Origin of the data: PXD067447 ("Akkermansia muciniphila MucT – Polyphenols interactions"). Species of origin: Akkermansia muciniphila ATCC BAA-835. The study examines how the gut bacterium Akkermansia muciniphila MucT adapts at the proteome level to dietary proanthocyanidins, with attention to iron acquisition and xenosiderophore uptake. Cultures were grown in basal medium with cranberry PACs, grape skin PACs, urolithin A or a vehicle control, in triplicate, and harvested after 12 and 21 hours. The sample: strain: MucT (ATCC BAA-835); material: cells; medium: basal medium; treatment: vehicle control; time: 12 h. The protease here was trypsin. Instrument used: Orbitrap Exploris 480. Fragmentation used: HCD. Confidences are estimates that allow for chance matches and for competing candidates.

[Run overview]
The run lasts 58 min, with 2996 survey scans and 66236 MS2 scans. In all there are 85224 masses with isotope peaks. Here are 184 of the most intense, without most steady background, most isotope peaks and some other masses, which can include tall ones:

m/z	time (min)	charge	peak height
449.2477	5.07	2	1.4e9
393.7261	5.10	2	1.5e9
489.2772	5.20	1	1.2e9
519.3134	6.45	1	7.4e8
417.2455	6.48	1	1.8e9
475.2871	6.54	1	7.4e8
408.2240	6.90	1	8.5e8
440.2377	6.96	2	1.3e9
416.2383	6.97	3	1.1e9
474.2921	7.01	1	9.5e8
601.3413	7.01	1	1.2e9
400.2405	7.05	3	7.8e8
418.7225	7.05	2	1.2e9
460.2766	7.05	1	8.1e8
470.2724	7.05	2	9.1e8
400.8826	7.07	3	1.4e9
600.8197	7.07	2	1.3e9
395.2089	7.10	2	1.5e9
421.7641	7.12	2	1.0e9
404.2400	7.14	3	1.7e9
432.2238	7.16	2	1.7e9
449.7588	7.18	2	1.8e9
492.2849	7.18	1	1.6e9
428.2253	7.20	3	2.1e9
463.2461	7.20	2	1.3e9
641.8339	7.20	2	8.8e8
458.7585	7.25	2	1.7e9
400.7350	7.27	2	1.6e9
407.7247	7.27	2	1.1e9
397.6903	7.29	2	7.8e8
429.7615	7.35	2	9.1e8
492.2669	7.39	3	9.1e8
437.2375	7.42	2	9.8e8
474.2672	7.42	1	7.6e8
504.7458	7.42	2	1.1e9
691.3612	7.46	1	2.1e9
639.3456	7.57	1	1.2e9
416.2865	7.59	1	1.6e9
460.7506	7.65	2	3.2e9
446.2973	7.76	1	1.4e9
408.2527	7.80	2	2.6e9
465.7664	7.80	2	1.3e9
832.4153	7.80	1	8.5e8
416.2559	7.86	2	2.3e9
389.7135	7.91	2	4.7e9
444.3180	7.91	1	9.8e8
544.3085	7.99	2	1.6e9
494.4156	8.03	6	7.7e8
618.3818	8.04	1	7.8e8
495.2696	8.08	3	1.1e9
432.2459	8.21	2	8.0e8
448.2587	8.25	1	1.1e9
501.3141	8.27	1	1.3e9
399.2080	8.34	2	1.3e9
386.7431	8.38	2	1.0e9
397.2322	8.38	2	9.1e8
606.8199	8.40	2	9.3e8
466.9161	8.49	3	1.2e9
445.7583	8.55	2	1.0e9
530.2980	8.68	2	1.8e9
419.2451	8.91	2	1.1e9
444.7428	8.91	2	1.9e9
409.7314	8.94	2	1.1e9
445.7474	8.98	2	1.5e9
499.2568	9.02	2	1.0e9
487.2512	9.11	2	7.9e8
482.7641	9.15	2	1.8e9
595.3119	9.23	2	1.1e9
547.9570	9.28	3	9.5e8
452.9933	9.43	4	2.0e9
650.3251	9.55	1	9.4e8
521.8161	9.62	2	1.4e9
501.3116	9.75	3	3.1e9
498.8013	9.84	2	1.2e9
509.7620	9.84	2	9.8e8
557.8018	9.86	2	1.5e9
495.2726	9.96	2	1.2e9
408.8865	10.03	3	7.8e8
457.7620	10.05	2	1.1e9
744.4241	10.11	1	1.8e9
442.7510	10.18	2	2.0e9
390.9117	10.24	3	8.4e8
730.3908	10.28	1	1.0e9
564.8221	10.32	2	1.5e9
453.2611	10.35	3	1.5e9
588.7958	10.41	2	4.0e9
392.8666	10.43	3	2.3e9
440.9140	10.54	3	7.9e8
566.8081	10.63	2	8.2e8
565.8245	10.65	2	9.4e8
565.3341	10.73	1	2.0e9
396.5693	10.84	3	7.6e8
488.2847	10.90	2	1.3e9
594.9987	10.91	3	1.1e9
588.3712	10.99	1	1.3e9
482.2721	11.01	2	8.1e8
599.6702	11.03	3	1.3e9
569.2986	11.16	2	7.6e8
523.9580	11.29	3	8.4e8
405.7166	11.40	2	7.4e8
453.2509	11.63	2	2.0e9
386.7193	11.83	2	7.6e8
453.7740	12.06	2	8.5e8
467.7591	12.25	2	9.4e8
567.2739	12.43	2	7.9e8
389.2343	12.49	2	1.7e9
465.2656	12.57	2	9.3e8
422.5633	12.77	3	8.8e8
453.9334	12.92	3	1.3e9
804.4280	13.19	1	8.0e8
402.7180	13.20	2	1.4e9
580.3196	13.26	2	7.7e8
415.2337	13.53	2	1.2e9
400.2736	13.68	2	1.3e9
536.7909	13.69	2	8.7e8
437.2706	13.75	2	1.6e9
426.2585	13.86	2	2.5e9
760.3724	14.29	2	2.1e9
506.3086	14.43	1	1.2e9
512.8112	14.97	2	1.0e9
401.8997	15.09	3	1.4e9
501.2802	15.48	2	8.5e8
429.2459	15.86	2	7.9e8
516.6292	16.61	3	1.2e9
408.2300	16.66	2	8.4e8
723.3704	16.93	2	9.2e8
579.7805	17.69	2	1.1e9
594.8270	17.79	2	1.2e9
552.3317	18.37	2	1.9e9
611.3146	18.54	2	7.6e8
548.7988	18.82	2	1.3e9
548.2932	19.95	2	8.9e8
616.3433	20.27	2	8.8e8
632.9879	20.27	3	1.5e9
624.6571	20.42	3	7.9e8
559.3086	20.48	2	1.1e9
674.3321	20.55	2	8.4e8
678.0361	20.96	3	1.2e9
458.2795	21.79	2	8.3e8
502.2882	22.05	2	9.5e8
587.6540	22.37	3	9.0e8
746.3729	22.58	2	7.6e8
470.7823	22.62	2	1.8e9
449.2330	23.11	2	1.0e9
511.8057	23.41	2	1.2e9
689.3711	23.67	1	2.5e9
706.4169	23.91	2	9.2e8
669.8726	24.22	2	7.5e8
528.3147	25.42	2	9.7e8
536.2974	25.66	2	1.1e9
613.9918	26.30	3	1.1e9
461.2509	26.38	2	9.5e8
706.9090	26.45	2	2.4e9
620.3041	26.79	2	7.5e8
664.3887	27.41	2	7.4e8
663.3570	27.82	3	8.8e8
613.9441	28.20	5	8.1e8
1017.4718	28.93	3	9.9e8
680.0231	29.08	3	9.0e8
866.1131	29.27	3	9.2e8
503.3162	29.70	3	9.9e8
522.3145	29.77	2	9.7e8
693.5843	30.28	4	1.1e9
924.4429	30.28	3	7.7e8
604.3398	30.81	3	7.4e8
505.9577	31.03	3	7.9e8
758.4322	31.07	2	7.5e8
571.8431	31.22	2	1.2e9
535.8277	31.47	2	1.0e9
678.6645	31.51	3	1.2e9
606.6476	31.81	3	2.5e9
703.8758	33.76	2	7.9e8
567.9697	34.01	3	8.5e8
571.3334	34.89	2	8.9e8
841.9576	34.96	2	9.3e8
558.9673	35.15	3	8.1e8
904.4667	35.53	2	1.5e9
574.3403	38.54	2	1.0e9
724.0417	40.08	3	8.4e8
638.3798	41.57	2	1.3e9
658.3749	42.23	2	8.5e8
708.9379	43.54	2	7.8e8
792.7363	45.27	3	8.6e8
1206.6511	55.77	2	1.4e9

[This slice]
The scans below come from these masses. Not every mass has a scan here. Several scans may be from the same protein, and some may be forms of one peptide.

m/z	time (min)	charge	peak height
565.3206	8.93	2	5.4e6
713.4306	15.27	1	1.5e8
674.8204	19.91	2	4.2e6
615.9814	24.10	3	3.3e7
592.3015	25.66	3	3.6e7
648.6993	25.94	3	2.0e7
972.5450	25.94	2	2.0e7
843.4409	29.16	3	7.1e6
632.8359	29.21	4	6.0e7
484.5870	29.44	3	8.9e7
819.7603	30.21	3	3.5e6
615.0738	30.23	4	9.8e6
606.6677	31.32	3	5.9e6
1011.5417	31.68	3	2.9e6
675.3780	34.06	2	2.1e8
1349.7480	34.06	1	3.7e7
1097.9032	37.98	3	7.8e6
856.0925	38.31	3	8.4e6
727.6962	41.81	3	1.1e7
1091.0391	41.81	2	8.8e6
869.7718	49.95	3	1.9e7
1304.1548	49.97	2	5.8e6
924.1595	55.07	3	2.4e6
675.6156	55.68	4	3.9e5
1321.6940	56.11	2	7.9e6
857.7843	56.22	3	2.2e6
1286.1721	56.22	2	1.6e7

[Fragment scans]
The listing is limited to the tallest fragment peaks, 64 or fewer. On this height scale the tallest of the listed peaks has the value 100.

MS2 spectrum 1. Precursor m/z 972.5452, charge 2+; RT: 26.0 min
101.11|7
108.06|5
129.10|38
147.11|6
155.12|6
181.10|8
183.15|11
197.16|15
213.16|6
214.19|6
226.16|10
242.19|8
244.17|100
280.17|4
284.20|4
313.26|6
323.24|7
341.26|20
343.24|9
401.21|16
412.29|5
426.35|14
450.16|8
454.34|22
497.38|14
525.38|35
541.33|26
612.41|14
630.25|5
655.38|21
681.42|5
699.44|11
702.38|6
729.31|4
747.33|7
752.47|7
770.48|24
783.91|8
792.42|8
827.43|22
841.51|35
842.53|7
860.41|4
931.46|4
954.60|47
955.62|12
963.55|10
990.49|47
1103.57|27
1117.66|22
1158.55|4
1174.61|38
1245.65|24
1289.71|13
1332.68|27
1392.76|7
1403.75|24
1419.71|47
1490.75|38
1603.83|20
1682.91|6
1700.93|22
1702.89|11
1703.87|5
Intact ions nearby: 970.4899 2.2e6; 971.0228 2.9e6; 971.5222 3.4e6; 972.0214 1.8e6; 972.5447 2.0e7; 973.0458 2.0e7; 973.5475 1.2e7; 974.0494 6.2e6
Candidates, best first: {"KIVLASSAAIYGDNPTVPK": 0.99}
Source protein: NAD-dependent epimerase/dehydratase (Amuc_0029, B2UL87)
Interpreted peaks: y2 = 244.17, b10 = 954.60, y14 = 1419.71, y9 = 990.49, y1-H2O = 129.10, y15 = 1490.75, y11 = 1174.61, b9 = 841.51, b5 = 525.38, y10 = 1103.57, y13 = 1332.68, y5 = 541.33, b14 = 1403.75, y12 = 1245.65, b8 = 770.48, b17 = 1700.93, b11 = 1117.66, y8 = 827.43, b4 = 454.34, y6 = 655.38, y16 = 1603.83, b3 = 341.26, b6 = 612.41, a5 = 497.38, a4 = 426.35, b13 = 1289.71, b7 = 699.44, y2-H2O = 226.16, precursor-H2O²⁺ = 963.55, y3 = 343.24, internal YGDN = 450.16, b16-H2O²⁺ = 792.42, b2 = 242.19, b8-H2O = 752.47, b3-H2O = 323.24, a1 = 101.11, b14²⁺ = 702.38, y1 = 147.11, b17-H2O = 1682.91, a2 = 214.19, internal IV = 213.16, a3 = 313.26, b7-H2O = 681.42, internal VLA = 284.20

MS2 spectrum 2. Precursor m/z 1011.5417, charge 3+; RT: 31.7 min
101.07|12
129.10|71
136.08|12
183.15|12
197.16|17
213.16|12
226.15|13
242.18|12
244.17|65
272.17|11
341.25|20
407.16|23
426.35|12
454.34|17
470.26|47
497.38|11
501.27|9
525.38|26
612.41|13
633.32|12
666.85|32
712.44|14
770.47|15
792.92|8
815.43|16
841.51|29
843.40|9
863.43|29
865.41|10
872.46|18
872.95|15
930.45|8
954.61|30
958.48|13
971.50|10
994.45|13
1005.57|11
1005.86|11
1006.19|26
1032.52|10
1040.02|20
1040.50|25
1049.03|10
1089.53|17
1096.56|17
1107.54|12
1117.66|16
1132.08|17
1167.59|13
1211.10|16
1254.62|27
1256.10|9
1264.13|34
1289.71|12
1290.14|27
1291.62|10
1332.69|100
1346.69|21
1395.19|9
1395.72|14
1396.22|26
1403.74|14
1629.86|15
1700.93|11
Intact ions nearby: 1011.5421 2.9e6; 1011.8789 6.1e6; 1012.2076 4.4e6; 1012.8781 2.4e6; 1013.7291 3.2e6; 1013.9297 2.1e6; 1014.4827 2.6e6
Compared with scan 1, this peptide measures about 1088.53 Da heavier. Recurring here: scan 1's b8, b9, b10, b11, b13, b14, b17 and y2. Shifted by that mass: that scan's y5 to 1629.86 (y14 here).
Candidates, best first: {"KIVLASSAAIYGDNPTVPKLETMYPEPK": 0.99}
Source protein: NAD-dependent epimerase/dehydratase (Amuc_0029, B2UL87)
Interpreted peaks: y11 = 1332.69, y1-H2O = 129.10, y2 = 244.17, y4 = 470.26, y11²⁺ = 666.85, b10 = 954.61, b9 = 841.51, y23²⁺ = 1254.62, y24²⁺ = 1290.14, y26²⁺ = 1396.22, b5 = 525.38, y25²⁺ = 1346.69, b3 = 341.25, y18²⁺ = 1040.02, y15²⁺ = 872.46, b4 = 454.34, y20²⁺ = 1132.08, y19²⁺ = 1096.56, y9-H2O = 1089.53, y14²⁺ = 815.43, b11 = 1117.66, y22²⁺ = 1211.10, b8 = 770.47, y14 = 1629.86, b14 = 1403.74, y2-H2O = 226.15, y8 = 994.45, b6 = 612.41, y17²⁺ = 958.48, y21²⁺ = 1167.59, y5 = 633.32, Imm-Y = 136.08, b2 = 242.18, b13 = 1289.71, a4 = 426.35, y9 = 1107.54, internal IV = 213.16, b17 = 1700.93, a5 = 497.38, precursor-NH3³⁺ = 1005.86, y7 = 865.41, b16-NH3²⁺ = 792.92

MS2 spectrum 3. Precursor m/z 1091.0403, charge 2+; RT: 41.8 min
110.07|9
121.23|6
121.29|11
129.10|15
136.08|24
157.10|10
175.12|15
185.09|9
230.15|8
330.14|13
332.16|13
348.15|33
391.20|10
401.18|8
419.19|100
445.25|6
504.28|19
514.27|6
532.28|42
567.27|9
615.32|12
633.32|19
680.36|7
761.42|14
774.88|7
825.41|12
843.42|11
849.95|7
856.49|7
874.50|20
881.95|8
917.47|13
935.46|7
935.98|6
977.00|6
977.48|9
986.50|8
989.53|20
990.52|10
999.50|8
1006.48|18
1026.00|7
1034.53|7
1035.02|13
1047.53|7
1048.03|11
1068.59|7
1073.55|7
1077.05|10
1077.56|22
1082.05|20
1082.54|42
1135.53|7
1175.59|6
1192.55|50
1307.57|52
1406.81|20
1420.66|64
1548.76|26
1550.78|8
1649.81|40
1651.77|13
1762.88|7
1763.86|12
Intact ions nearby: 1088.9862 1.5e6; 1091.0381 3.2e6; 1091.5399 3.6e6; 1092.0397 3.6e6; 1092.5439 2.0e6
Candidates, best first: {"SPYAITKLDGEYYLNMFR": 0.99}
Source protein: NAD-dependent epimerase/dehydratase (Amuc_0029, B2UL87)
Interpreted peaks: b4 = 419.19, y11 = 1420.66, y10 = 1307.57, y9 = 1192.55, precursor-NH3²⁺ = 1082.54, b5 = 532.28, y13 = 1649.81, b3 = 348.15, y12 = 1548.76, Imm-Y = 136.08, b9 = 989.53, precursor-H2O²⁺ = 1082.05, b8 = 874.50, b6 = 633.32, a5 = 504.28, y7 = 1006.48, y1 = 175.12, b7 = 761.42, y15²⁺ = 917.47, b3-H2O = 330.14, internal PYA = 332.16, y13²⁺ = 825.41, b6-H2O = 615.32, y17²⁺ iso1 = 1048.03, y6 = 843.42, a2 = 157.10, a4 = 391.20, b2 = 185.09, y4 = 567.27, internal TK = 230.15, y14²⁺ = 881.95, b4-H2O = 401.18, y14 = 1762.88, y12²⁺ = 774.88, y5 = 680.36, b8-H2O = 856.49, y8 = 1135.53, y17²⁺ = 1047.53, internal PYAI = 445.25, b5-H2O = 514.27, b11 = 1175.59

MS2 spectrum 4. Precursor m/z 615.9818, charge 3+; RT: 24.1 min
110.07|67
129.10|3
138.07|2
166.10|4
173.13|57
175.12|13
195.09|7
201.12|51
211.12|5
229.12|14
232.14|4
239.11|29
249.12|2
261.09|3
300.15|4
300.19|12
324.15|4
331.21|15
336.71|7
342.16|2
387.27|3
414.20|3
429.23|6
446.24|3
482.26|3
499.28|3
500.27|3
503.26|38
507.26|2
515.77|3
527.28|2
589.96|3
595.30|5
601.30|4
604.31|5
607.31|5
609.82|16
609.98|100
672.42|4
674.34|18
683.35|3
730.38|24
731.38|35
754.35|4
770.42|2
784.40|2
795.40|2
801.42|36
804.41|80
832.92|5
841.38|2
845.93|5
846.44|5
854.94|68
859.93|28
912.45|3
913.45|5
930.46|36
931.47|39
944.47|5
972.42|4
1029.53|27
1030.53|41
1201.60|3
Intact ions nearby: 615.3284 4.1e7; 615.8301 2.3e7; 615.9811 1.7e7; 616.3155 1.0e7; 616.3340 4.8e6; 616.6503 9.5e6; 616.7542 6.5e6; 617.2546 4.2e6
Candidates, best first: {"HTFIEGSIC(pam)DRELVR": 0.75, "another sequence or form": 0.25}
Source protein: NAD-dependent epimerase/dehydratase (Amuc_0029, B2UL87), if the peptide is right
Interpreted peaks: precursor-H2O³⁺ = 609.98, y13²⁺ = 804.41, y14²⁺ = 854.94, Imm-H = 110.07, internal SI-CO = 173.13, internal SI = 201.12, b2 = 239.11, y11²⁺ = 674.34, y10²⁺ = 609.82, y1 = 175.12, y5²⁺ = 336.71, a2 = 211.12, y14-H2O²⁺ = 845.93, y7-NH3 = 944.47, b7-H2O = 754.35, y10-NH3²⁺ = 601.30, internal IEG = 300.15, y5 = 672.42, y3 = 387.27, y10-NH3 = 1201.60, internal TF = 249.12, y6-NH3 = 770.42, y13-H2O²⁺ = 795.40

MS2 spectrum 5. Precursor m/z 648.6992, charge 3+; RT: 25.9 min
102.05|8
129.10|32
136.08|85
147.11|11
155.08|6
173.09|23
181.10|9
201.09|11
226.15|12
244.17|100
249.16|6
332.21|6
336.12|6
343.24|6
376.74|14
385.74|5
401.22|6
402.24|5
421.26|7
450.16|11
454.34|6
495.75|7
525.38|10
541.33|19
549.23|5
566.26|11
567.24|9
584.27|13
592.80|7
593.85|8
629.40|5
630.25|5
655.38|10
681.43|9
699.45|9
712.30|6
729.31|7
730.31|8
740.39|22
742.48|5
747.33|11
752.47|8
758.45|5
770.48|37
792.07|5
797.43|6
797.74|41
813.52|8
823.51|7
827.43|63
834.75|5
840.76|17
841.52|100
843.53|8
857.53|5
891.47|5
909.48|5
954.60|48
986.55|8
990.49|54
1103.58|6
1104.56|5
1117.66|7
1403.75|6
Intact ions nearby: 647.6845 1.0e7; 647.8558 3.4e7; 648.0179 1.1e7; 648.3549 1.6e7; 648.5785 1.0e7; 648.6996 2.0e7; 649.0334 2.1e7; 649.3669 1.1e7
Same neutral mass as scan 1, in a different charge state and at about the same time. The peaks in common include scan 1's y1, y2, y3, y5, y6, y8, y9 and y10.
Candidates, best first: {"KIVLASSAAIYGDNPTVPK": 0.99}
Source protein: NAD-dependent epimerase/dehydratase (Amuc_0029, B2UL87)
Interpreted peaks: y2 = 244.17, b9 = 841.52, Imm-Y = 136.08, y8 = 827.43, y9 = 990.49, b10 = 954.60, b8 = 770.48, y1-H2O = 129.10, y5 = 541.33, b8-H2O²⁺ = 376.74, y2-H2O = 226.15, internal YGDN = 450.16, y1 = 147.11, b5 = 525.38, y6 = 655.38, b7-H2O = 681.43, b8-H2O = 752.47, a9 = 813.52, b9²⁺ = 421.26, b11 = 1117.66, y9²⁺ = 495.75, y10 = 1103.58, b14 = 1403.75, b4 = 454.34, y3 = 343.24, internal YGD = 336.12, b8²⁺ = 385.74

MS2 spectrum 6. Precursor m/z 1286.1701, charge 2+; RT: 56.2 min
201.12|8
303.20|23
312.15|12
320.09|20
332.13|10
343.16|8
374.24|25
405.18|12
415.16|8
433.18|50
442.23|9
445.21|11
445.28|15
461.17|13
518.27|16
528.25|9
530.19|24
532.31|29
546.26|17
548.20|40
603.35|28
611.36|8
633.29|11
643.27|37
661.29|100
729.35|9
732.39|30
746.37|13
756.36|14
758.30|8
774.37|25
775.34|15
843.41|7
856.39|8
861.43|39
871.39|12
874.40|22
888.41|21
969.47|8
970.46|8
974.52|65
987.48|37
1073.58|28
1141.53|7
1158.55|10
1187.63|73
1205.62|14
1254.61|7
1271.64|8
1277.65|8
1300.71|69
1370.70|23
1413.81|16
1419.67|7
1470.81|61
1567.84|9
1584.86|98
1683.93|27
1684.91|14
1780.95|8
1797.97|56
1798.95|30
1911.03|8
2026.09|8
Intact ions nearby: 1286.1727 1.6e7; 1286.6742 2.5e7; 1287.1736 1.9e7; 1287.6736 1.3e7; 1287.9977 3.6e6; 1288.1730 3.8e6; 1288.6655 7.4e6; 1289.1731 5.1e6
Candidates, best first: {"ISECIDINVNGLLNVLEEASAAGVK": 0.99}
Source protein: NAD-dependent epimerase/dehydratase (Amuc_0029, B2UL87)
Interpreted peaks: b6 = 661.29, y16 = 1584.86, y12 = 1187.63, y13 = 1300.71, y10 = 974.52, y15 = 1470.81, y18 = 1797.97, b4 = 433.18, y9 = 861.43, b9 = 987.48, b6-H2O = 643.27, y8 = 732.39, y6 = 532.31, y7 = 603.35, y11 = 1073.58, y17 = 1683.93, y4 = 374.24, b7 = 774.37, y3 = 303.20, b8 = 888.41, internal SEC = 320.09, b5 = 546.26, a5 = 518.27, y5 = 445.28, b7-H2O = 756.36, a7 = 746.37, internal ECID = 461.17, b3-H2O = 312.15, b8-NH3 = 871.39, a4 = 405.18, internal CIDI = 445.21, a6 = 633.29, internal CID = 332.13, b11 = 1158.55, y16-NH3 = 1567.84, b5-H2O = 528.25, internal DINV = 442.23, precursor-NH3²⁺ = 1277.65, y18-NH3 = 1780.95, b4-H2O = 415.16, b2 = 201.12, b9-NH3 = 970.46, b9-H2O = 969.47, internal DIN = 343.16, y20 = 2026.09, y9-H2O = 843.41, b11-NH3 = 1141.53, b12-NH3 = 1254.61

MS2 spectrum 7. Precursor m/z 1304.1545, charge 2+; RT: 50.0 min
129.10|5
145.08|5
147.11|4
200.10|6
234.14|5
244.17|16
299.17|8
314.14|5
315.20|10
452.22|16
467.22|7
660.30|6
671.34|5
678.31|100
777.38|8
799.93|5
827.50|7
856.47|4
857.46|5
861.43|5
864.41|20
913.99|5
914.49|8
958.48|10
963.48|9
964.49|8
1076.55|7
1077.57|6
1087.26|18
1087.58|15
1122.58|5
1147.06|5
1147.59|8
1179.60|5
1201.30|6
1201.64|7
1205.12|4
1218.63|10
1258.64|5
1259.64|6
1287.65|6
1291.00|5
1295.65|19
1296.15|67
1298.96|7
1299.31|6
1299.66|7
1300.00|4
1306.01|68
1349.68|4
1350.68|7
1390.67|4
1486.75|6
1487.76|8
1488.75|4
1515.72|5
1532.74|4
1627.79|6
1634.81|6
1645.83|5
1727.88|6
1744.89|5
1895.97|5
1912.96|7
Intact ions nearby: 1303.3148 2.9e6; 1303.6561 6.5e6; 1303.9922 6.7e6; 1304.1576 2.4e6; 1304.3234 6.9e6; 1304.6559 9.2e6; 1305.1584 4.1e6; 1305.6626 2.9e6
Candidates, best first: {"QAVQGVDYIFHMAALVSVPESMSK": 0.99}
Source protein: NAD-dependent epimerase/dehydratase (Amuc_0029, B2UL87)
Interpreted peaks: y6 = 678.31, y8 = 864.41, precursor-NH3²⁺ = 1295.65, y4 = 452.22, y12 = 1218.63, y9 = 963.48, y14 iso1 = 1487.76, y11 = 1147.59, y7 = 777.38, b3 = 299.17, b5-NH3 = 467.22, y10 = 1076.55, b18-NH3 = 1912.96, y14 = 1486.75, b2 = 200.10, y6-H2O = 660.30, b11 iso1 = 1259.64, b15-NH3 = 1627.79, internal PES = 314.14, y2 = 234.14, y1-H2O = 129.10, b11 = 1258.64, y1 = 147.11, y13 = 1349.68

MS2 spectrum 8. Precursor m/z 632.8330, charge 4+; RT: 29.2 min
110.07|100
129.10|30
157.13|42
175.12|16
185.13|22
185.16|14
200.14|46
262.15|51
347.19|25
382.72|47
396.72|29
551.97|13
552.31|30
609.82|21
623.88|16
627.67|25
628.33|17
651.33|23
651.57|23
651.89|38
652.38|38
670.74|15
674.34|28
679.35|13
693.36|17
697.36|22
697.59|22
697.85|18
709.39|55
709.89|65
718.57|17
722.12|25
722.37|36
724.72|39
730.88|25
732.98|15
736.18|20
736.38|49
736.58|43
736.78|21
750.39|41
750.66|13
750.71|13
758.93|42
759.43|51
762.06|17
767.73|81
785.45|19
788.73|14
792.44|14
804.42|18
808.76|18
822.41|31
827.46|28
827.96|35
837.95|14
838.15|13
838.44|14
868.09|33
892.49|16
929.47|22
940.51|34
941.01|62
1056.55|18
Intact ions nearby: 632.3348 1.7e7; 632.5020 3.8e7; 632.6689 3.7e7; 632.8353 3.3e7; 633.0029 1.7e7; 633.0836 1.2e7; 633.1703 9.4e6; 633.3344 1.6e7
Candidates, best first: {"NLEGLRHTFIEGSIC(pam)DRELVR": 0.35, "another sequence or form": 0.65}
Source protein: NAD-dependent epimerase/dehydratase (Amuc_0029, B2UL87), if the peptide is right
Interpreted peaks: Imm-H = 110.07, y19³⁺ = 767.73, a2 = 200.14, y18³⁺ = 724.72, y12-NH3²⁺ = 722.37, y11²⁺ = 674.34, y12²⁺ = 730.88, y10²⁺ = 609.82, y13²⁺ = 804.42, precursor-H2O⁴⁺ = 628.33, y1 = 175.12

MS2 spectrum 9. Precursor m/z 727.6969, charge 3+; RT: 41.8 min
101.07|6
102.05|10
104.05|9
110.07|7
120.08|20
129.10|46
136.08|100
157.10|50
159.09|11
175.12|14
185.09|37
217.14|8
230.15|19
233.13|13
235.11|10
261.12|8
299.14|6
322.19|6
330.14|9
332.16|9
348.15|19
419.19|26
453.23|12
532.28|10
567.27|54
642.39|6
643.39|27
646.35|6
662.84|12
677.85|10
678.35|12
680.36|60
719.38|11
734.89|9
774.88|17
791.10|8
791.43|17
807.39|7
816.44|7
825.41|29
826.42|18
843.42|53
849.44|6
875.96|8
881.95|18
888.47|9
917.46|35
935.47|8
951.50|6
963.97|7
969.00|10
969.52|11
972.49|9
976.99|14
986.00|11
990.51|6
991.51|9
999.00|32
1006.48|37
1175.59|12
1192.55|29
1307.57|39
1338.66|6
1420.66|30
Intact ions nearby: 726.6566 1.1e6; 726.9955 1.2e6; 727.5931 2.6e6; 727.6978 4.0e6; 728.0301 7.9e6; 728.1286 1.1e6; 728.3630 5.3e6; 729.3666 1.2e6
Same neutral mass as scan 3, at another charge and at about the same time. Recurring here: scan 3's y7, y9, y10, y11, y12²⁺, y13²⁺, y14²⁺ and y15²⁺.
Candidates, best first: {"SPYAITKLDGEYYLNMFR": 0.99}
Source protein: NAD-dependent epimerase/dehydratase (Amuc_0029, B2UL87)
Interpreted peaks: Imm-Y = 136.08, y5 = 680.36, y4 = 567.27, y6 = 843.42, a2 = 157.10, y10 = 1307.57, b2 = 185.09, y7 = 1006.48, y15²⁺ = 917.46, y16²⁺ = 999.00, y11 = 1420.66, y9 = 1192.55, y13²⁺ = 825.41, b4 = 419.19, Imm-F = 120.08, b3 = 348.15, internal TK = 230.15, y14²⁺ = 881.95, y12²⁺ = 774.88, y1 = 175.12, internal PY-CO = 233.13, b11 = 1175.59, y3 = 453.23, b5 = 532.28, internal YA = 235.11, Imm-E = 102.05, Imm-M = 104.05, b3-H2O = 330.14, internal PYA = 332.16, internal PY = 261.12, y2 = 322.19, b12 = 1338.66

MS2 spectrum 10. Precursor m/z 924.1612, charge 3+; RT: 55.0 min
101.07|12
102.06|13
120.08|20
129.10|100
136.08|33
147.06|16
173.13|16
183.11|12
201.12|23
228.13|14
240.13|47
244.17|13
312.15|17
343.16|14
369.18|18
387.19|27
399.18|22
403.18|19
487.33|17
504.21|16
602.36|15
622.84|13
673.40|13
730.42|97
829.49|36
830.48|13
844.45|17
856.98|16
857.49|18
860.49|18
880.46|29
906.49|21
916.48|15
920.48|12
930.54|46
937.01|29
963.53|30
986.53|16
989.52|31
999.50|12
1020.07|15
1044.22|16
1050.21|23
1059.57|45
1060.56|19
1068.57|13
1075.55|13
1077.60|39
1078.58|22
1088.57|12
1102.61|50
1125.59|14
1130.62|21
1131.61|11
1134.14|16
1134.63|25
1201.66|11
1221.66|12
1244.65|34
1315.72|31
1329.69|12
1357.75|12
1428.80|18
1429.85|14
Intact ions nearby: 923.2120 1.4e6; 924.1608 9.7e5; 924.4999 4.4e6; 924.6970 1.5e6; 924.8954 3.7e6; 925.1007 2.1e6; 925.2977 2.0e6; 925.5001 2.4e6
Candidates, best first: {"ISEC(pam)IDINVNGLLNVLEEASAAGVKK": 0.40, "another sequence or form": 0.60}
Source protein: NAD-dependent epimerase/dehydratase (Amuc_0029, B2UL87), if the peptide is right
Interpreted peaks: y1-H2O = 129.10, y11 = 1102.61, y21²⁺ = 1077.60, y10 = 989.52, y13 = 1315.72, y19²⁺ = 963.53, b2 = 201.12, y9 = 860.49, y14 = 1428.80, b3-H2O = 312.15, a2 = 173.13, b4 = 504.21, y22²⁺ = 1134.14, y17²⁺ = 856.98, y20²⁺ = 1020.07, internal AGV = 228.13, internal DIN = 343.16, Imm-E = 102.06, y21-H2O²⁺ = 1068.57, b2-H2O = 183.11, y12 = 1201.66

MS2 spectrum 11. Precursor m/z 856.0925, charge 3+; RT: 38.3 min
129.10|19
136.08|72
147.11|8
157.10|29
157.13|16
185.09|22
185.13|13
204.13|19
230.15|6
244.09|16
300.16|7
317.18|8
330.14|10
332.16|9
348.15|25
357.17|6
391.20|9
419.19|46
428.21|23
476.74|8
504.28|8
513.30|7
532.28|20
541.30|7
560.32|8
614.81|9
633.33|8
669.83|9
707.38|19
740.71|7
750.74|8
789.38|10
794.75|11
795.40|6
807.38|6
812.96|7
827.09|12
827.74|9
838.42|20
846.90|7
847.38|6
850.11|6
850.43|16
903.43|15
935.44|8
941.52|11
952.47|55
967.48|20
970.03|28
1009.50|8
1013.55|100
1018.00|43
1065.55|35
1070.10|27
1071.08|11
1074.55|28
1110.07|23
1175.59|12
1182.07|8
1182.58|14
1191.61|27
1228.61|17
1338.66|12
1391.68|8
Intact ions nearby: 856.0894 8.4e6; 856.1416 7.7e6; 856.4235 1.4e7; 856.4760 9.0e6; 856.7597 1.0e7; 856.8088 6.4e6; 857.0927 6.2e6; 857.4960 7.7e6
Compared with scan 9, the neutral mass is about 385.19 Da heavier. Recurring here: that scan's b2, b3, b4, b5, b11 and b12. Shifted by that mass: that scan's y1 to 560.32 (y5 here), y2 to 707.38 (y6 here), y3 to 838.42 (y7 here), y4 to 952.47 (y8 here), y5 to 1065.55 (y9 here).
Candidates, best first: {"SPYAITKLDGEYYLNMFRAEGK": 0.99}
Source protein: NAD-dependent epimerase/dehydratase (Amuc_0029, B2UL87)
Interpreted peaks: Imm-Y = 136.08, y8 = 952.47, b4 = 419.19, y17²⁺ = 1018.00, y9 = 1065.55, a2 = 157.10, y18²⁺ = 1074.55, b3 = 348.15, y19²⁺ = 1110.07, b2 = 185.09, y7 = 838.42, b5 = 532.28, y16²⁺ = 967.48, y1-H2O = 129.10, y6 = 707.38, y2 = 204.13, y10 = 1228.61, internal AI-CO = 157.13, y15²⁺ = 903.43, y20-H2O²⁺ = 1182.58, internal AI = 185.13, b12 = 1338.66, b11 = 1175.59, y13²⁺ = 789.38, b3-H2O = 330.14, internal PYA = 332.16, y10²⁺ = 614.81, a4 = 391.20, b12²⁺ = 669.83, y8-NH3 = 935.44, y17-NH3²⁺ = 1009.50, a5 = 504.28, y11 = 1391.68, y1 = 147.11, b6 = 633.33, b20²⁺ = 1182.07, y5 = 560.32, y8²⁺ = 476.74, internal TK = 230.15

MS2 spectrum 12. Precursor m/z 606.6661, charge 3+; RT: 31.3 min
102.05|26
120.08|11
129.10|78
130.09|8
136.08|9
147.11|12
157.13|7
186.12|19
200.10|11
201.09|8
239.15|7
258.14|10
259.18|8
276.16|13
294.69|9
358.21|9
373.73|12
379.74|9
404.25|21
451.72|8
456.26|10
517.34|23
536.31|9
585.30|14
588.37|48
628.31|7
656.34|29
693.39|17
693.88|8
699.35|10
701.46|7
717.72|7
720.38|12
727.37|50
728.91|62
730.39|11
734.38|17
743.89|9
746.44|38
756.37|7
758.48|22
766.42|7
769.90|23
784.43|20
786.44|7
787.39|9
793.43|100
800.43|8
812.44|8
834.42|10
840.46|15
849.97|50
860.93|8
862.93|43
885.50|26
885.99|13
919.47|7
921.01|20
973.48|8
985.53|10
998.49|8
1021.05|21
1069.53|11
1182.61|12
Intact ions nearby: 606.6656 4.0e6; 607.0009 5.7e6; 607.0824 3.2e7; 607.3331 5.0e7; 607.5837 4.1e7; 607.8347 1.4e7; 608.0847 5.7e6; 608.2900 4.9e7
Candidates, best first: {"QDPKGAYAAAVPIFIEK": 0.90}
Source protein: NAD-dependent epimerase/dehydratase (Amuc_0029, B2UL87)
Interpreted peaks: y1-H2O = 129.10, y6 = 746.44, Imm-E = 102.05, b12²⁺ = 585.30, y2 = 276.16, y1 = 147.11, y6²⁺ = 373.73, Imm-F = 120.08, y2-H2O = 258.14, Imm-Y = 136.08, y4 = 536.31, b9²⁺ = 451.72, y1-NH3 = 130.09, b10 = 973.48
Apparently also in the isolation window: GKAQAEAALEAARAEAEGLALKEK, 4+, precursor 607.08. Ions: b2 = 186.12, y3 = 404.25, b5 = 456.26, y4 = 517.34, y5 = 588.37, b7 = 656.34, y6 = 701.46, b8 = 727.37, y7 = 758.48, b9 = 840.46

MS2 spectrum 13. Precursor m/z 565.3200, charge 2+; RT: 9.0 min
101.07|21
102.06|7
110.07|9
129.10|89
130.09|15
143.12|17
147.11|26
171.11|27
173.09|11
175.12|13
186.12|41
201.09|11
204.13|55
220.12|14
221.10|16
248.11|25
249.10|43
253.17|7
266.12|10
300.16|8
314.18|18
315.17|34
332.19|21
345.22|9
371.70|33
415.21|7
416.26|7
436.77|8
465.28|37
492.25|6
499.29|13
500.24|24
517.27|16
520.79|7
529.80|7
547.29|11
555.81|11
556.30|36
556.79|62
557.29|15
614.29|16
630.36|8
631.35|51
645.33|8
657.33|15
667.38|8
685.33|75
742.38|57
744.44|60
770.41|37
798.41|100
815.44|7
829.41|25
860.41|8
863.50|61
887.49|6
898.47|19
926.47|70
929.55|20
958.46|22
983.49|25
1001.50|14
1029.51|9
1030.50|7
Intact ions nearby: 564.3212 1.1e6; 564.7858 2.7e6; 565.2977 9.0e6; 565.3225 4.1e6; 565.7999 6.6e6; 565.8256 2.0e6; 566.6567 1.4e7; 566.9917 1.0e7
Candidates, best first: {"AEGKINTAAVR": 0.99}
Source protein: NAD-dependent epimerase/dehydratase (Amuc_0029, B2UL87)
Interpreted peaks: y7 = 744.44, y6 = 631.35, y9²⁺ = 465.28, y9 = 929.55, y1 = 175.12, b5 = 499.29, b2 = 201.09, a2 = 173.09, y3 = 345.22, y8²⁺ = 436.77, y10-H2O²⁺ = 520.79, Imm-E = 102.06, y4 = 416.26, y10²⁺ = 529.80
Apparently also in the isolation window: LRDDNALQGK, 2+, precursor 565.30. Ions: y1 = 147.11, y2 = 204.13, y3 = 332.19, b4 = 500.24, y6 = 630.36, b6 = 685.33, b7 = 798.41, y8 = 860.41, b8 = 926.47, b9 = 983.49

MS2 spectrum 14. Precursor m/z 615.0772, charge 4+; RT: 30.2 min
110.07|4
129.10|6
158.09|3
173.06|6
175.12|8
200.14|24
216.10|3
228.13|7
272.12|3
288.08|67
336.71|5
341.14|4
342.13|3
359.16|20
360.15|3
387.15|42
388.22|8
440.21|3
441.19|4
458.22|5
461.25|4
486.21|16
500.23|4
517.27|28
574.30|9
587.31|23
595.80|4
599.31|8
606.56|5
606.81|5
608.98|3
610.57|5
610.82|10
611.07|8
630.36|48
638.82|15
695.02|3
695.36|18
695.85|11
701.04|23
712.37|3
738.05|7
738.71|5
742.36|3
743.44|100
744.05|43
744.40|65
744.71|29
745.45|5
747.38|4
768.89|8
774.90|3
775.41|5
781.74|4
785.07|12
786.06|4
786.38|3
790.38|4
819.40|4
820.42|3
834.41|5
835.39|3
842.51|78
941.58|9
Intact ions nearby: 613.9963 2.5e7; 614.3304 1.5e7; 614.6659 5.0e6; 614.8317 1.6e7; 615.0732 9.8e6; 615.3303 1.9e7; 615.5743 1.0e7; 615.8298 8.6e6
Candidates, best first: {"NLEGLRHTFIEGSICDRELVR": 0.90}
Source protein: NAD-dependent epimerase/dehydratase (Amuc_0029, B2UL87)
Interpreted peaks: y19³⁺ = 744.05, a2 = 200.14, y18³⁺ = 701.04, y12²⁺ = 695.36, y11²⁺ = 638.82, precursor-NH3⁴⁺ = 610.82, y10²⁺ = 574.30, precursor-NH3⁴⁺ iso1 = 611.07, y13²⁺ = 768.89, y1 = 175.12, b2 = 228.13, y5²⁺ = 336.71, precursor-H2O⁴⁺ = 610.57, b14-H2O²⁺ = 775.41, b8²⁺ = 461.25, y20³⁺ = 781.74, Imm-H = 110.07, y1-NH3 = 158.09

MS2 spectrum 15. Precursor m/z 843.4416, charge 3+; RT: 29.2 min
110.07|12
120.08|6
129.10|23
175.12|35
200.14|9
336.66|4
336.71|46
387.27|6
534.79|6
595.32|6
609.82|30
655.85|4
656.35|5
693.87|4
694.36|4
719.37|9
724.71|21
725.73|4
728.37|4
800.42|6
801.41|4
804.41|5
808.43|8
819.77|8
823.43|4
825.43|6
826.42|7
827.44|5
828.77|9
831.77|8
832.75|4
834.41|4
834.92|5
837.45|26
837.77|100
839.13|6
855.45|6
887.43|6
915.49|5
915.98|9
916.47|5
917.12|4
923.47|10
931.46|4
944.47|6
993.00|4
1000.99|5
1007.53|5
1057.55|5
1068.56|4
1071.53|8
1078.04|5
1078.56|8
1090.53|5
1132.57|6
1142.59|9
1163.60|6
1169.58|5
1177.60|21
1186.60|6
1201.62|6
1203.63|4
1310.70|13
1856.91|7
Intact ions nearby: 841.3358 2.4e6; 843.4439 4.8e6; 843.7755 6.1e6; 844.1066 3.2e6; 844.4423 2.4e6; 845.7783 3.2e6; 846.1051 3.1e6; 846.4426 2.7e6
Candidates, best first: {"NLEGLRHTFIEGSIC(pam)DRELVR": 0.40, "another sequence or form": 0.60}
Source protein: NAD-dependent epimerase/dehydratase (Amuc_0029, B2UL87), if the peptide is right
Interpreted peaks: precursor-NH3³⁺ = 837.77, y5²⁺ = 336.71, y1 = 175.12, y10²⁺ = 609.82, precursor-H2O³⁺ = 837.45, b20²⁺ = 1177.60, y18³⁺ = 724.71, b11 = 1310.70, Imm-H = 110.07, y15²⁺ = 923.47, a2 = 200.14, y19-NH3²⁺ = 1142.59, b18²⁺ = 1071.53, b16 = 1856.91, Imm-F = 120.08, y3 = 387.27, b9²⁺ = 534.79, y7-NH3 = 944.47, y10-NH3 = 1201.62, b11²⁺ iso1 = 656.35, y13²⁺ = 804.41, y8-NH3 = 1057.55, y18-NH3²⁺ = 1078.04, y16-NH3²⁺ = 993.00, b11²⁺ = 655.85, b9 = 1068.56

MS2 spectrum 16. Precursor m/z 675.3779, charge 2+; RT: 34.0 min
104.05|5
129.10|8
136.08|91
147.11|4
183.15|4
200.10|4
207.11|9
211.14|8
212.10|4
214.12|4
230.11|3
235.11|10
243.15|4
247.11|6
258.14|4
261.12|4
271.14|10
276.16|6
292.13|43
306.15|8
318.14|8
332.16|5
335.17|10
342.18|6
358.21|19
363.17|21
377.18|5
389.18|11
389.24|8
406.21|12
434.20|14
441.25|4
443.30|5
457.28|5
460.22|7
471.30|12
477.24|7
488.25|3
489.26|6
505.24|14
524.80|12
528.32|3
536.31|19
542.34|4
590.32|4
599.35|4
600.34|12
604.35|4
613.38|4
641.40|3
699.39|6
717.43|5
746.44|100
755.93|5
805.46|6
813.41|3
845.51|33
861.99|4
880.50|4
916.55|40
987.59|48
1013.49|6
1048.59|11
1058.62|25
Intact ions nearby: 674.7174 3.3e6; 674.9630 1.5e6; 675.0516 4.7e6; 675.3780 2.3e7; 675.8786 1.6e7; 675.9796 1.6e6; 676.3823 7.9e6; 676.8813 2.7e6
Against scan 12, this peptide measures about 468.24 Da lighter. The peaks in common include that scan's y1, y2, y4 and y6. Moved by the same mass: scan 12's b10 to 505.24 (b6 here).
Candidates, best first: {"GAYAAAVPIFIEK": 0.99}
Source protein: NAD-dependent epimerase/dehydratase (Amuc_0029, B2UL87)
Interpreted peaks: y6 = 746.44, Imm-Y = 136.08, y9 = 987.59, b3 = 292.13, y8 = 916.55, y7 = 845.51, y10 = 1058.62, b4 = 363.17, y4 = 536.31, internal PIF = 358.21, b6 = 505.24, b5 = 434.20, a5 = 406.21, internal PIFI = 471.30, internal PIFIE = 600.34, internal AY = 235.11, a4 = 335.17, internal AY-CO = 207.11, y3 = 389.24, internal AYA = 306.15, internal PI = 211.14, y1-H2O = 129.10, a6 = 477.24, y2 = 276.16, internal AYAA = 377.18, internal VPIF = 457.28, internal PI-CO = 183.15, y2-H2O = 258.14, internal AAA = 214.12, y1 = 147.11

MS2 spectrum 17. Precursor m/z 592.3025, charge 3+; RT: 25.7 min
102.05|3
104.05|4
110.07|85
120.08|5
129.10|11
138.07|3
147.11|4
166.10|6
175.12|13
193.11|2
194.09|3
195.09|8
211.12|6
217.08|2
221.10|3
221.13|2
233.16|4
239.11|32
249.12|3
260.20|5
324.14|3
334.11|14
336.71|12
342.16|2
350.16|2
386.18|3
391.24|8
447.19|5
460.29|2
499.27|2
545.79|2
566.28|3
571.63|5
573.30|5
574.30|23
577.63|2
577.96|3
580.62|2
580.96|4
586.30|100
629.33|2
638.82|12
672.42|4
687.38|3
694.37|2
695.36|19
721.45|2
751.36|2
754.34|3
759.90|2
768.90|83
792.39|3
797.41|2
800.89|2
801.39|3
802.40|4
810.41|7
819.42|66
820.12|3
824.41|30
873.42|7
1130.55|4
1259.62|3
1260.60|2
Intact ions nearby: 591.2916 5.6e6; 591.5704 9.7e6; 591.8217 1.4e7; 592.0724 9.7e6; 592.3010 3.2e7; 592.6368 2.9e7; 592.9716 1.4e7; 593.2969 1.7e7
Relative to scan 14, this peptide measures about 682.39 Da lighter. Recurring here: that scan's y1, y5²⁺, y10²⁺, y11²⁺, y12²⁺ and y13²⁺.
Candidates, best first: {"HTFIEGSICDRELVR": 0.99}
Source protein: NAD-dependent epimerase/dehydratase (Amuc_0029, B2UL87)
Interpreted peaks: precursor-H2O³⁺ = 586.30, Imm-H = 110.07, y13²⁺ = 768.90, y14²⁺ = 819.42, b2 = 239.11, y10²⁺ = 574.30, y12²⁺ = 695.36, y1 = 175.12, y11²⁺ = 638.82, y5²⁺ = 336.71, y7-NH3 = 873.42, y14-H2O²⁺ = 810.41, a2 = 211.12, Imm-F = 120.08, y5 = 672.42, y10-NH3 = 1130.55, y11-NH3 = 1259.62, b14²⁺ iso1 = 801.39, Imm-E = 102.05, b2-H2O = 221.10, b3 = 386.18, b7-H2O = 754.34, internal TF = 249.12, internal TF-CO = 221.13, b13²⁺ = 751.36, b4 = 499.27, y9²⁺ = 545.79, b14²⁺ = 800.89

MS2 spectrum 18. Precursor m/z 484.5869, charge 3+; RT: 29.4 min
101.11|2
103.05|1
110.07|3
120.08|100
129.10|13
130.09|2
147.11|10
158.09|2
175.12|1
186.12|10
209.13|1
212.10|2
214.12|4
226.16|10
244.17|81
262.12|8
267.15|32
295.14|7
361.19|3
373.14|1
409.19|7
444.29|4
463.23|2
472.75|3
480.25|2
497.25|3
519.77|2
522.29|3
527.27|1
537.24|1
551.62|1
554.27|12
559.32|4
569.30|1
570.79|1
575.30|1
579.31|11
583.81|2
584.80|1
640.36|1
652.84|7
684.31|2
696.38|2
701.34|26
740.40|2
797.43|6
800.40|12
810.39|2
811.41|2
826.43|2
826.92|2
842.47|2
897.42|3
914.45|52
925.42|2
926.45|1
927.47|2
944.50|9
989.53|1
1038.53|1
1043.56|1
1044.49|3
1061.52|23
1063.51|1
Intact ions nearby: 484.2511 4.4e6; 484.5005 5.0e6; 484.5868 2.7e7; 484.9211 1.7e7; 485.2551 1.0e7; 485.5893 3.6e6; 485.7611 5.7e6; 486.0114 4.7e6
Candidates, best first: {"FFNVFGPRQDPK": 0.99}
Source protein: NAD-dependent epimerase/dehydratase (Amuc_0029, B2UL87)
Interpreted peaks: Imm-F = 120.08, y2 = 244.17, a2 = 267.15, y1-H2O = 129.10, y10²⁺ = 579.31, y2-H2O = 226.16, internal NV-CO = 186.12, y1 = 147.11, y8 = 944.50, internal FN = 262.12, b3 = 409.19, y11²⁺ = 652.84, b2 = 295.14, y7 = 797.43, internal NV = 214.12, internal FNV = 361.19, y8²⁺ = 472.75, y9²⁺ = 522.29, internal PRQD = 497.25, Imm-K = 101.11, y1-NH3 = 130.09, y6 = 740.40, y8-NH3 = 927.47, y9 = 1043.56, y10-NH3²⁺ = 570.79

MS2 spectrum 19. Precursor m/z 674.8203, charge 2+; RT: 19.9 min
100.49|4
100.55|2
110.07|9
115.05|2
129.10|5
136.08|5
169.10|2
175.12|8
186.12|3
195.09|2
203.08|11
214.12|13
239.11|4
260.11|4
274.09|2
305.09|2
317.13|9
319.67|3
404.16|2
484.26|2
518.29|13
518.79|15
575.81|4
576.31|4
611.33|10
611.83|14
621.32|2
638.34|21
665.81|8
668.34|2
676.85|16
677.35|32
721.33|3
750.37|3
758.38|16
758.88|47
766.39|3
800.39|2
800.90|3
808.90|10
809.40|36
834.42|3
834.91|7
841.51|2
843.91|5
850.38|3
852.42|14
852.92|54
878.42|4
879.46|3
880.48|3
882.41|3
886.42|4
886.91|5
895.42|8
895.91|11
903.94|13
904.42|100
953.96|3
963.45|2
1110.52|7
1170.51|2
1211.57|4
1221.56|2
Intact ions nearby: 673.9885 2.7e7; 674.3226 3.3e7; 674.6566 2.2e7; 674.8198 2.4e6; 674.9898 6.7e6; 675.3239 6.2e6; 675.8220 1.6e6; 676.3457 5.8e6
Candidates, best first: {"HTFIEGSIC(pam)DR": 0.35, "another sequence or form": 0.65}
Source protein: NAD-dependent epimerase/dehydratase (Amuc_0029, B2UL87), if the peptide is right
Interpreted peaks: Imm-H = 110.07, y1 = 175.12, precursor-H2O²⁺ = 665.81, y9 = 1110.52, y10 = 1211.57, b2 = 239.11, y7 = 850.38, y6 = 721.33, y8 = 963.45

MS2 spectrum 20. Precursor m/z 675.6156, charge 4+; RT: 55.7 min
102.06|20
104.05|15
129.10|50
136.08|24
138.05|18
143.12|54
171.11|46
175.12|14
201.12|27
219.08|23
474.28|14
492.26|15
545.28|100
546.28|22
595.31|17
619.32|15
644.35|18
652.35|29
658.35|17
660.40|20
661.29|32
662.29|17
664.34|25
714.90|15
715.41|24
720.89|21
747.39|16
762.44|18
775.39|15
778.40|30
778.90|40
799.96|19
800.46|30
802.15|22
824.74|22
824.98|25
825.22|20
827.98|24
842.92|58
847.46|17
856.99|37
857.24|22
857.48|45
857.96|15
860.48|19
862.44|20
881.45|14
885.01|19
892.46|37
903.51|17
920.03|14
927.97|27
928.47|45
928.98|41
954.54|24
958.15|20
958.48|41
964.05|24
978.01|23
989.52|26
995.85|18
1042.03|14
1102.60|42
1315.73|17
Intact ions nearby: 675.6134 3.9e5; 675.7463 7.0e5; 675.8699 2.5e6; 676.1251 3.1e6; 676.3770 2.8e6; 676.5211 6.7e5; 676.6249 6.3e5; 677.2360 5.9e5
Relative to scan 6, this peptide measures about 128.11 Da heavier. Recurring here: that scan's b2 and b6. Moved by the same mass: that scan's y6 to 660.40 (y7 here), y8 to 860.48 (y9 here), y9 to 989.52 (y10 here), y10 to 1102.60 (y11 here), y12 to 1315.73 (y13 here).
Candidates, best first: {"ISECIDINVNGLLNVLEEASAAGVKK": 0.90}
Source protein: NAD-dependent epimerase/dehydratase (Amuc_0029, B2UL87)
Interpreted peaks: y1-H2O = 129.10, y11 = 1102.60, y17²⁺ = 856.99, b6 = 661.29, y16²⁺ iso1 = 800.46, b2 = 201.12, y10 = 989.52, y14²⁺ iso1 = 715.41, y19-H2O²⁺ = 954.54, Imm-E = 102.06, y7 = 660.40, y9 = 860.48, y16²⁺ = 799.96, y15-H2O²⁺ = 762.44, y13 = 1315.73, y14²⁺ = 714.90

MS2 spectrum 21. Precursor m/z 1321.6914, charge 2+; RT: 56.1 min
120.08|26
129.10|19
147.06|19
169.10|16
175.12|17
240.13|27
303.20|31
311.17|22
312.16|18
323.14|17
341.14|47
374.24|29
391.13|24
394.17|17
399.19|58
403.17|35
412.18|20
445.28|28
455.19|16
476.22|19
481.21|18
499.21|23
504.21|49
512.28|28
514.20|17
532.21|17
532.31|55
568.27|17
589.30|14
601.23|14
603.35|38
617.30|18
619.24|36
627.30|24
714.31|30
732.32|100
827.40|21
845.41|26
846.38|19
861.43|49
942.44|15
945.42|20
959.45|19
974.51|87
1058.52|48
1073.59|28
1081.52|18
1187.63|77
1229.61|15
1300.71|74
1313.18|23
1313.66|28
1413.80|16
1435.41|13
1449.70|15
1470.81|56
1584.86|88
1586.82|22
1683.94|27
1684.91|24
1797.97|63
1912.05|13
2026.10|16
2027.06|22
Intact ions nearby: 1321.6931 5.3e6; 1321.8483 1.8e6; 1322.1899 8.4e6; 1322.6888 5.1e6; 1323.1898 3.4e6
Against scan 6, the neutral mass is about 71.04 Da heavier. The peaks in common include that scan's y11, y12, y13, y15, y16, y17, y18 and y20. Moved by the same mass: scan 6's b4 to 504.21, b5 to 617.30, b6 to 732.32, b7 to 845.41, b8 to 959.45.
Candidates, best first: {"ISEC(pam)IDINVNGLLNVLEEASAAGVK": 0.75, "another sequence or form": 0.25}
Source protein: NAD-dependent epimerase/dehydratase (Amuc_0029, B2UL87), if the peptide is right
Interpreted peaks: b6 = 732.32, y16 = 1584.86, y10 = 974.51, y12 = 1187.63, y13 = 1300.71, y18 = 1797.97, y15 = 1470.81, y6 = 532.31, y9 = 861.43, b4 = 504.21, b9 = 1058.52, y7 = 603.35, internal C(pam)ID = 403.17, y3 = 303.20, b6-H2O = 714.31, y4 = 374.24, y5 = 445.28, y11 = 1073.59, y17 = 1683.94, b7 = 845.41, internal SEC(pam) = 391.13, precursor-NH3²⁺ = 1313.18, b7-H2O = 827.40, a4 = 476.22, y1-H2O = 129.10, b8 = 959.45, b5 = 617.30, b3-H2O = 312.16, internal EC(pam)ID = 532.21, y14 = 1413.80, y20 = 2026.10, b8-NH3 = 942.44, a5 = 589.30

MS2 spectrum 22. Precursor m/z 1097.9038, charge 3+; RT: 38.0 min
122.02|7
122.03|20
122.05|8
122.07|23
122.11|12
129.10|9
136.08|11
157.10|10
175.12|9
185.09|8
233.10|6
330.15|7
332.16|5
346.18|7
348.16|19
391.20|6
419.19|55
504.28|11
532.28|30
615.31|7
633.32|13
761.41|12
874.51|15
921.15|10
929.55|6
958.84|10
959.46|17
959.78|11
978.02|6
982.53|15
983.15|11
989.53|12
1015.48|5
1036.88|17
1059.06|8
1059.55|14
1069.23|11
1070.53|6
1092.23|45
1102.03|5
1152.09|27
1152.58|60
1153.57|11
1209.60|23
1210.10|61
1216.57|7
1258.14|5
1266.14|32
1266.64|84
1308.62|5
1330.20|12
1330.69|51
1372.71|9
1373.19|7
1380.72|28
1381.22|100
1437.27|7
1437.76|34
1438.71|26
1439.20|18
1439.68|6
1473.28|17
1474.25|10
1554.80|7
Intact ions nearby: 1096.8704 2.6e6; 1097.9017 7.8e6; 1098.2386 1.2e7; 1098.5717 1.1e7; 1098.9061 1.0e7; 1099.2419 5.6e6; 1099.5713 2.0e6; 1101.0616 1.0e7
Against scan 11, this peptide measures about 725.43 Da heavier. The peaks in common include that scan's b2, b3, b4, b5 and b6. Moved by the same mass, divided by the ion's charge: scan 11's y2 to 929.55 (y9 here), y13²⁺ to 1152.09 (y20²⁺ here), y15²⁺ to 1266.14 (y22²⁺ here), y16²⁺ to 1330.20 (y23²⁺ here), y17²⁺ to 1380.72 (y24²⁺ here).
Candidates, best first: {"SPYAITKLDGEYYLNMFRAEGKINTAAVR": 0.90}
Source protein: NAD-dependent epimerase/dehydratase (Amuc_0029, B2UL87)
Interpreted peaks: y22²⁺ iso1 = 1266.64, y21²⁺ iso1 = 1210.10, y20²⁺ iso1 = 1152.58, b4 = 419.19, precursor-NH3³⁺ = 1092.23, y22²⁺ = 1266.14, b5 = 532.28, y24²⁺ = 1380.72, y20²⁺ = 1152.09, b25²⁺ = 1438.71, y21²⁺ = 1209.60, b3 = 348.16, b8 = 874.51, y18²⁺ iso1 = 1059.55, b6 = 633.32, y23²⁺ = 1330.20, b7 = 761.41, b9 = 989.53, a5 = 504.28, Imm-Y = 136.08, b26²⁺ = 1474.25, a2 = 157.10, y1 = 175.12, b2 = 185.09, y18²⁺ = 1059.06, y25²⁺ = 1437.27, b3-H2O = 330.15, b6-H2O = 615.31, a4 = 391.20, y9 = 929.55, internal PYA = 332.16

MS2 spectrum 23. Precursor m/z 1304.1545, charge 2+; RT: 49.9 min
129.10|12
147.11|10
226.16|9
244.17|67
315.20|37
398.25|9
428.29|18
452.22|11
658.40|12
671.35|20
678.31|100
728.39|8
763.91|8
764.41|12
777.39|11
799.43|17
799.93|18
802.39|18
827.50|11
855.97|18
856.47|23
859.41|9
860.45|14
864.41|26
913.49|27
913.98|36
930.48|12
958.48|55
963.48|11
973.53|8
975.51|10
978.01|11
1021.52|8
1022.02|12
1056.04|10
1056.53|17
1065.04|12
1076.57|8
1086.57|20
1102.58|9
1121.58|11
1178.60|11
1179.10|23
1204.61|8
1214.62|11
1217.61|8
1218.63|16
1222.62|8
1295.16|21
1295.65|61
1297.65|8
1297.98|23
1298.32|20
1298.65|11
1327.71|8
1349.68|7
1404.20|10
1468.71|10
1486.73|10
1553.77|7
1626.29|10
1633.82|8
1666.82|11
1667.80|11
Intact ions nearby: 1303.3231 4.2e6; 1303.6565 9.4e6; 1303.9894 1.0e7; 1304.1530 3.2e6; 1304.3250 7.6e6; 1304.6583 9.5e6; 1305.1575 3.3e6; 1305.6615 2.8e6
The same precursor as scan 7 and at about the same time. Shared peaks include scan 7's y6, y7, y8, y9, y10, y12, y13 and y14.
Candidates, best first: {"QAVQGVDYIFHMAALVSVPESMSK": 0.99}
Source protein: NAD-dependent epimerase/dehydratase (Amuc_0029, B2UL87)
Interpreted peaks: y6 = 678.31, precursor-NH3²⁺ = 1295.65, y8 = 864.41, precursor-H2O²⁺ = 1295.16, y12 = 1218.63, y1-H2O = 129.10, y9 = 963.48, y4 = 452.22, b10 = 1121.58, y7 = 777.39, y14-H2O = 1468.71, y14 = 1486.73, y1 = 147.11, y10 = 1076.57, y22²⁺ = 1204.61, y15 = 1633.82, y13 = 1349.68
Apparently also in the isolation window: RLQSGEMGVKGALQAAIDESSINSTFDELSDMVIAPK, 3+, precursor 1303.32. Ions: y2 = 244.17, y3 = 315.20, b3 = 398.25, y4 = 428.29, y6 = 658.40, b6 = 671.35, b7 = 802.39, b8 = 859.41, b9 = 958.48, b10 = 1086.57, y10 = 1102.58, y11 = 1217.61, b13 = 1327.71

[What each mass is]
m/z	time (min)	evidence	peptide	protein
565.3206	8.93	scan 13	AEGKINTAAVR	NAD-dependent epimerase/dehydratase (B2UL87)
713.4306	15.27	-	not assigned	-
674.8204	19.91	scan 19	HTFIEGSIC(pam)DR (only a guess)	NAD-dependent epimerase/dehydratase (B2UL87), if the peptide is right
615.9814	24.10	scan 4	HTFIEGSIC(pam)DRELVR (uncertain)	NAD-dependent epimerase/dehydratase (B2UL87), if the peptide is right
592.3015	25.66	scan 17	HTFIEGSICDRELVR	NAD-dependent epimerase/dehydratase (B2UL87)
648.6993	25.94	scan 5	KIVLASSAAIYGDNPTVPK	NAD-dependent epimerase/dehydratase (B2UL87)
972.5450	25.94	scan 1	KIVLASSAAIYGDNPTVPK	NAD-dependent epimerase/dehydratase (B2UL87)
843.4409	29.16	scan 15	NLEGLRHTFIEGSIC(pam)DRELVR (only a guess)	NAD-dependent epimerase/dehydratase (B2UL87), if the peptide is right
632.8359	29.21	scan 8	NLEGLRHTFIEGSIC(pam)DRELVR (only a guess)	NAD-dependent epimerase/dehydratase (B2UL87), if the peptide is right
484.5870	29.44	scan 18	FFNVFGPRQDPK	NAD-dependent epimerase/dehydratase (B2UL87)
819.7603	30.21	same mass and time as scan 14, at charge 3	NLEGLRHTFIEGSICDRELVR	NAD-dependent epimerase/dehydratase (B2UL87)
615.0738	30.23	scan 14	NLEGLRHTFIEGSICDRELVR	NAD-dependent epimerase/dehydratase (B2UL87)
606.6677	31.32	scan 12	QDPKGAYAAAVPIFIEK	NAD-dependent epimerase/dehydratase (B2UL87)
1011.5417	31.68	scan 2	KIVLASSAAIYGDNPTVPKLETMYPEPK	NAD-dependent epimerase/dehydratase (B2UL87)
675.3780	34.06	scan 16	GAYAAAVPIFIEK	NAD-dependent epimerase/dehydratase (B2UL87)
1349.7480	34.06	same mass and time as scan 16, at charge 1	GAYAAAVPIFIEK	NAD-dependent epimerase/dehydratase (B2UL87)
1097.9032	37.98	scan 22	SPYAITKLDGEYYLNMFRAEGKINTAAVR	NAD-dependent epimerase/dehydratase (B2UL87)
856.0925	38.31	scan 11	SPYAITKLDGEYYLNMFRAEGK	NAD-dependent epimerase/dehydratase (B2UL87)
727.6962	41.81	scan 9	SPYAITKLDGEYYLNMFR	NAD-dependent epimerase/dehydratase (B2UL87)
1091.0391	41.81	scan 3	SPYAITKLDGEYYLNMFR	NAD-dependent epimerase/dehydratase (B2UL87)
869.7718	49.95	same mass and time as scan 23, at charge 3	QAVQGVDYIFHMAALVSVPESMSK	NAD-dependent epimerase/dehydratase (B2UL87)
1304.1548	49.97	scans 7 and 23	QAVQGVDYIFHMAALVSVPESMSK	NAD-dependent epimerase/dehydratase (B2UL87)
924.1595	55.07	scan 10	ISEC(pam)IDINVNGLLNVLEEASAAGVKK (only a guess)	NAD-dependent epimerase/dehydratase (B2UL87), if the peptide is right
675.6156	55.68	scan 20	ISECIDINVNGLLNVLEEASAAGVKK	NAD-dependent epimerase/dehydratase (B2UL87)
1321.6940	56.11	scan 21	ISEC(pam)IDINVNGLLNVLEEASAAGVK (uncertain)	NAD-dependent epimerase/dehydratase (B2UL87), if the peptide is right
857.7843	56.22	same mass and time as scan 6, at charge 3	ISECIDINVNGLLNVLEEASAAGVK	NAD-dependent epimerase/dehydratase (B2UL87)
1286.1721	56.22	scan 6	ISECIDINVNGLLNVLEEASAAGVK	NAD-dependent epimerase/dehydratase (B2UL87)

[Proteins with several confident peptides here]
- Scans 1, 2, 3, 5, 6, 7, 9, 11, 12, 13, 14, 16, 17, 18, 20, 22 and 23: 14 peptides of NAD-dependent epimerase/dehydratase (Amuc_0029, B2UL87). These scans cover residues 40-191 of its 308 residues. Scans 4, 8, 10, 15, 19 and 21 may belong here too.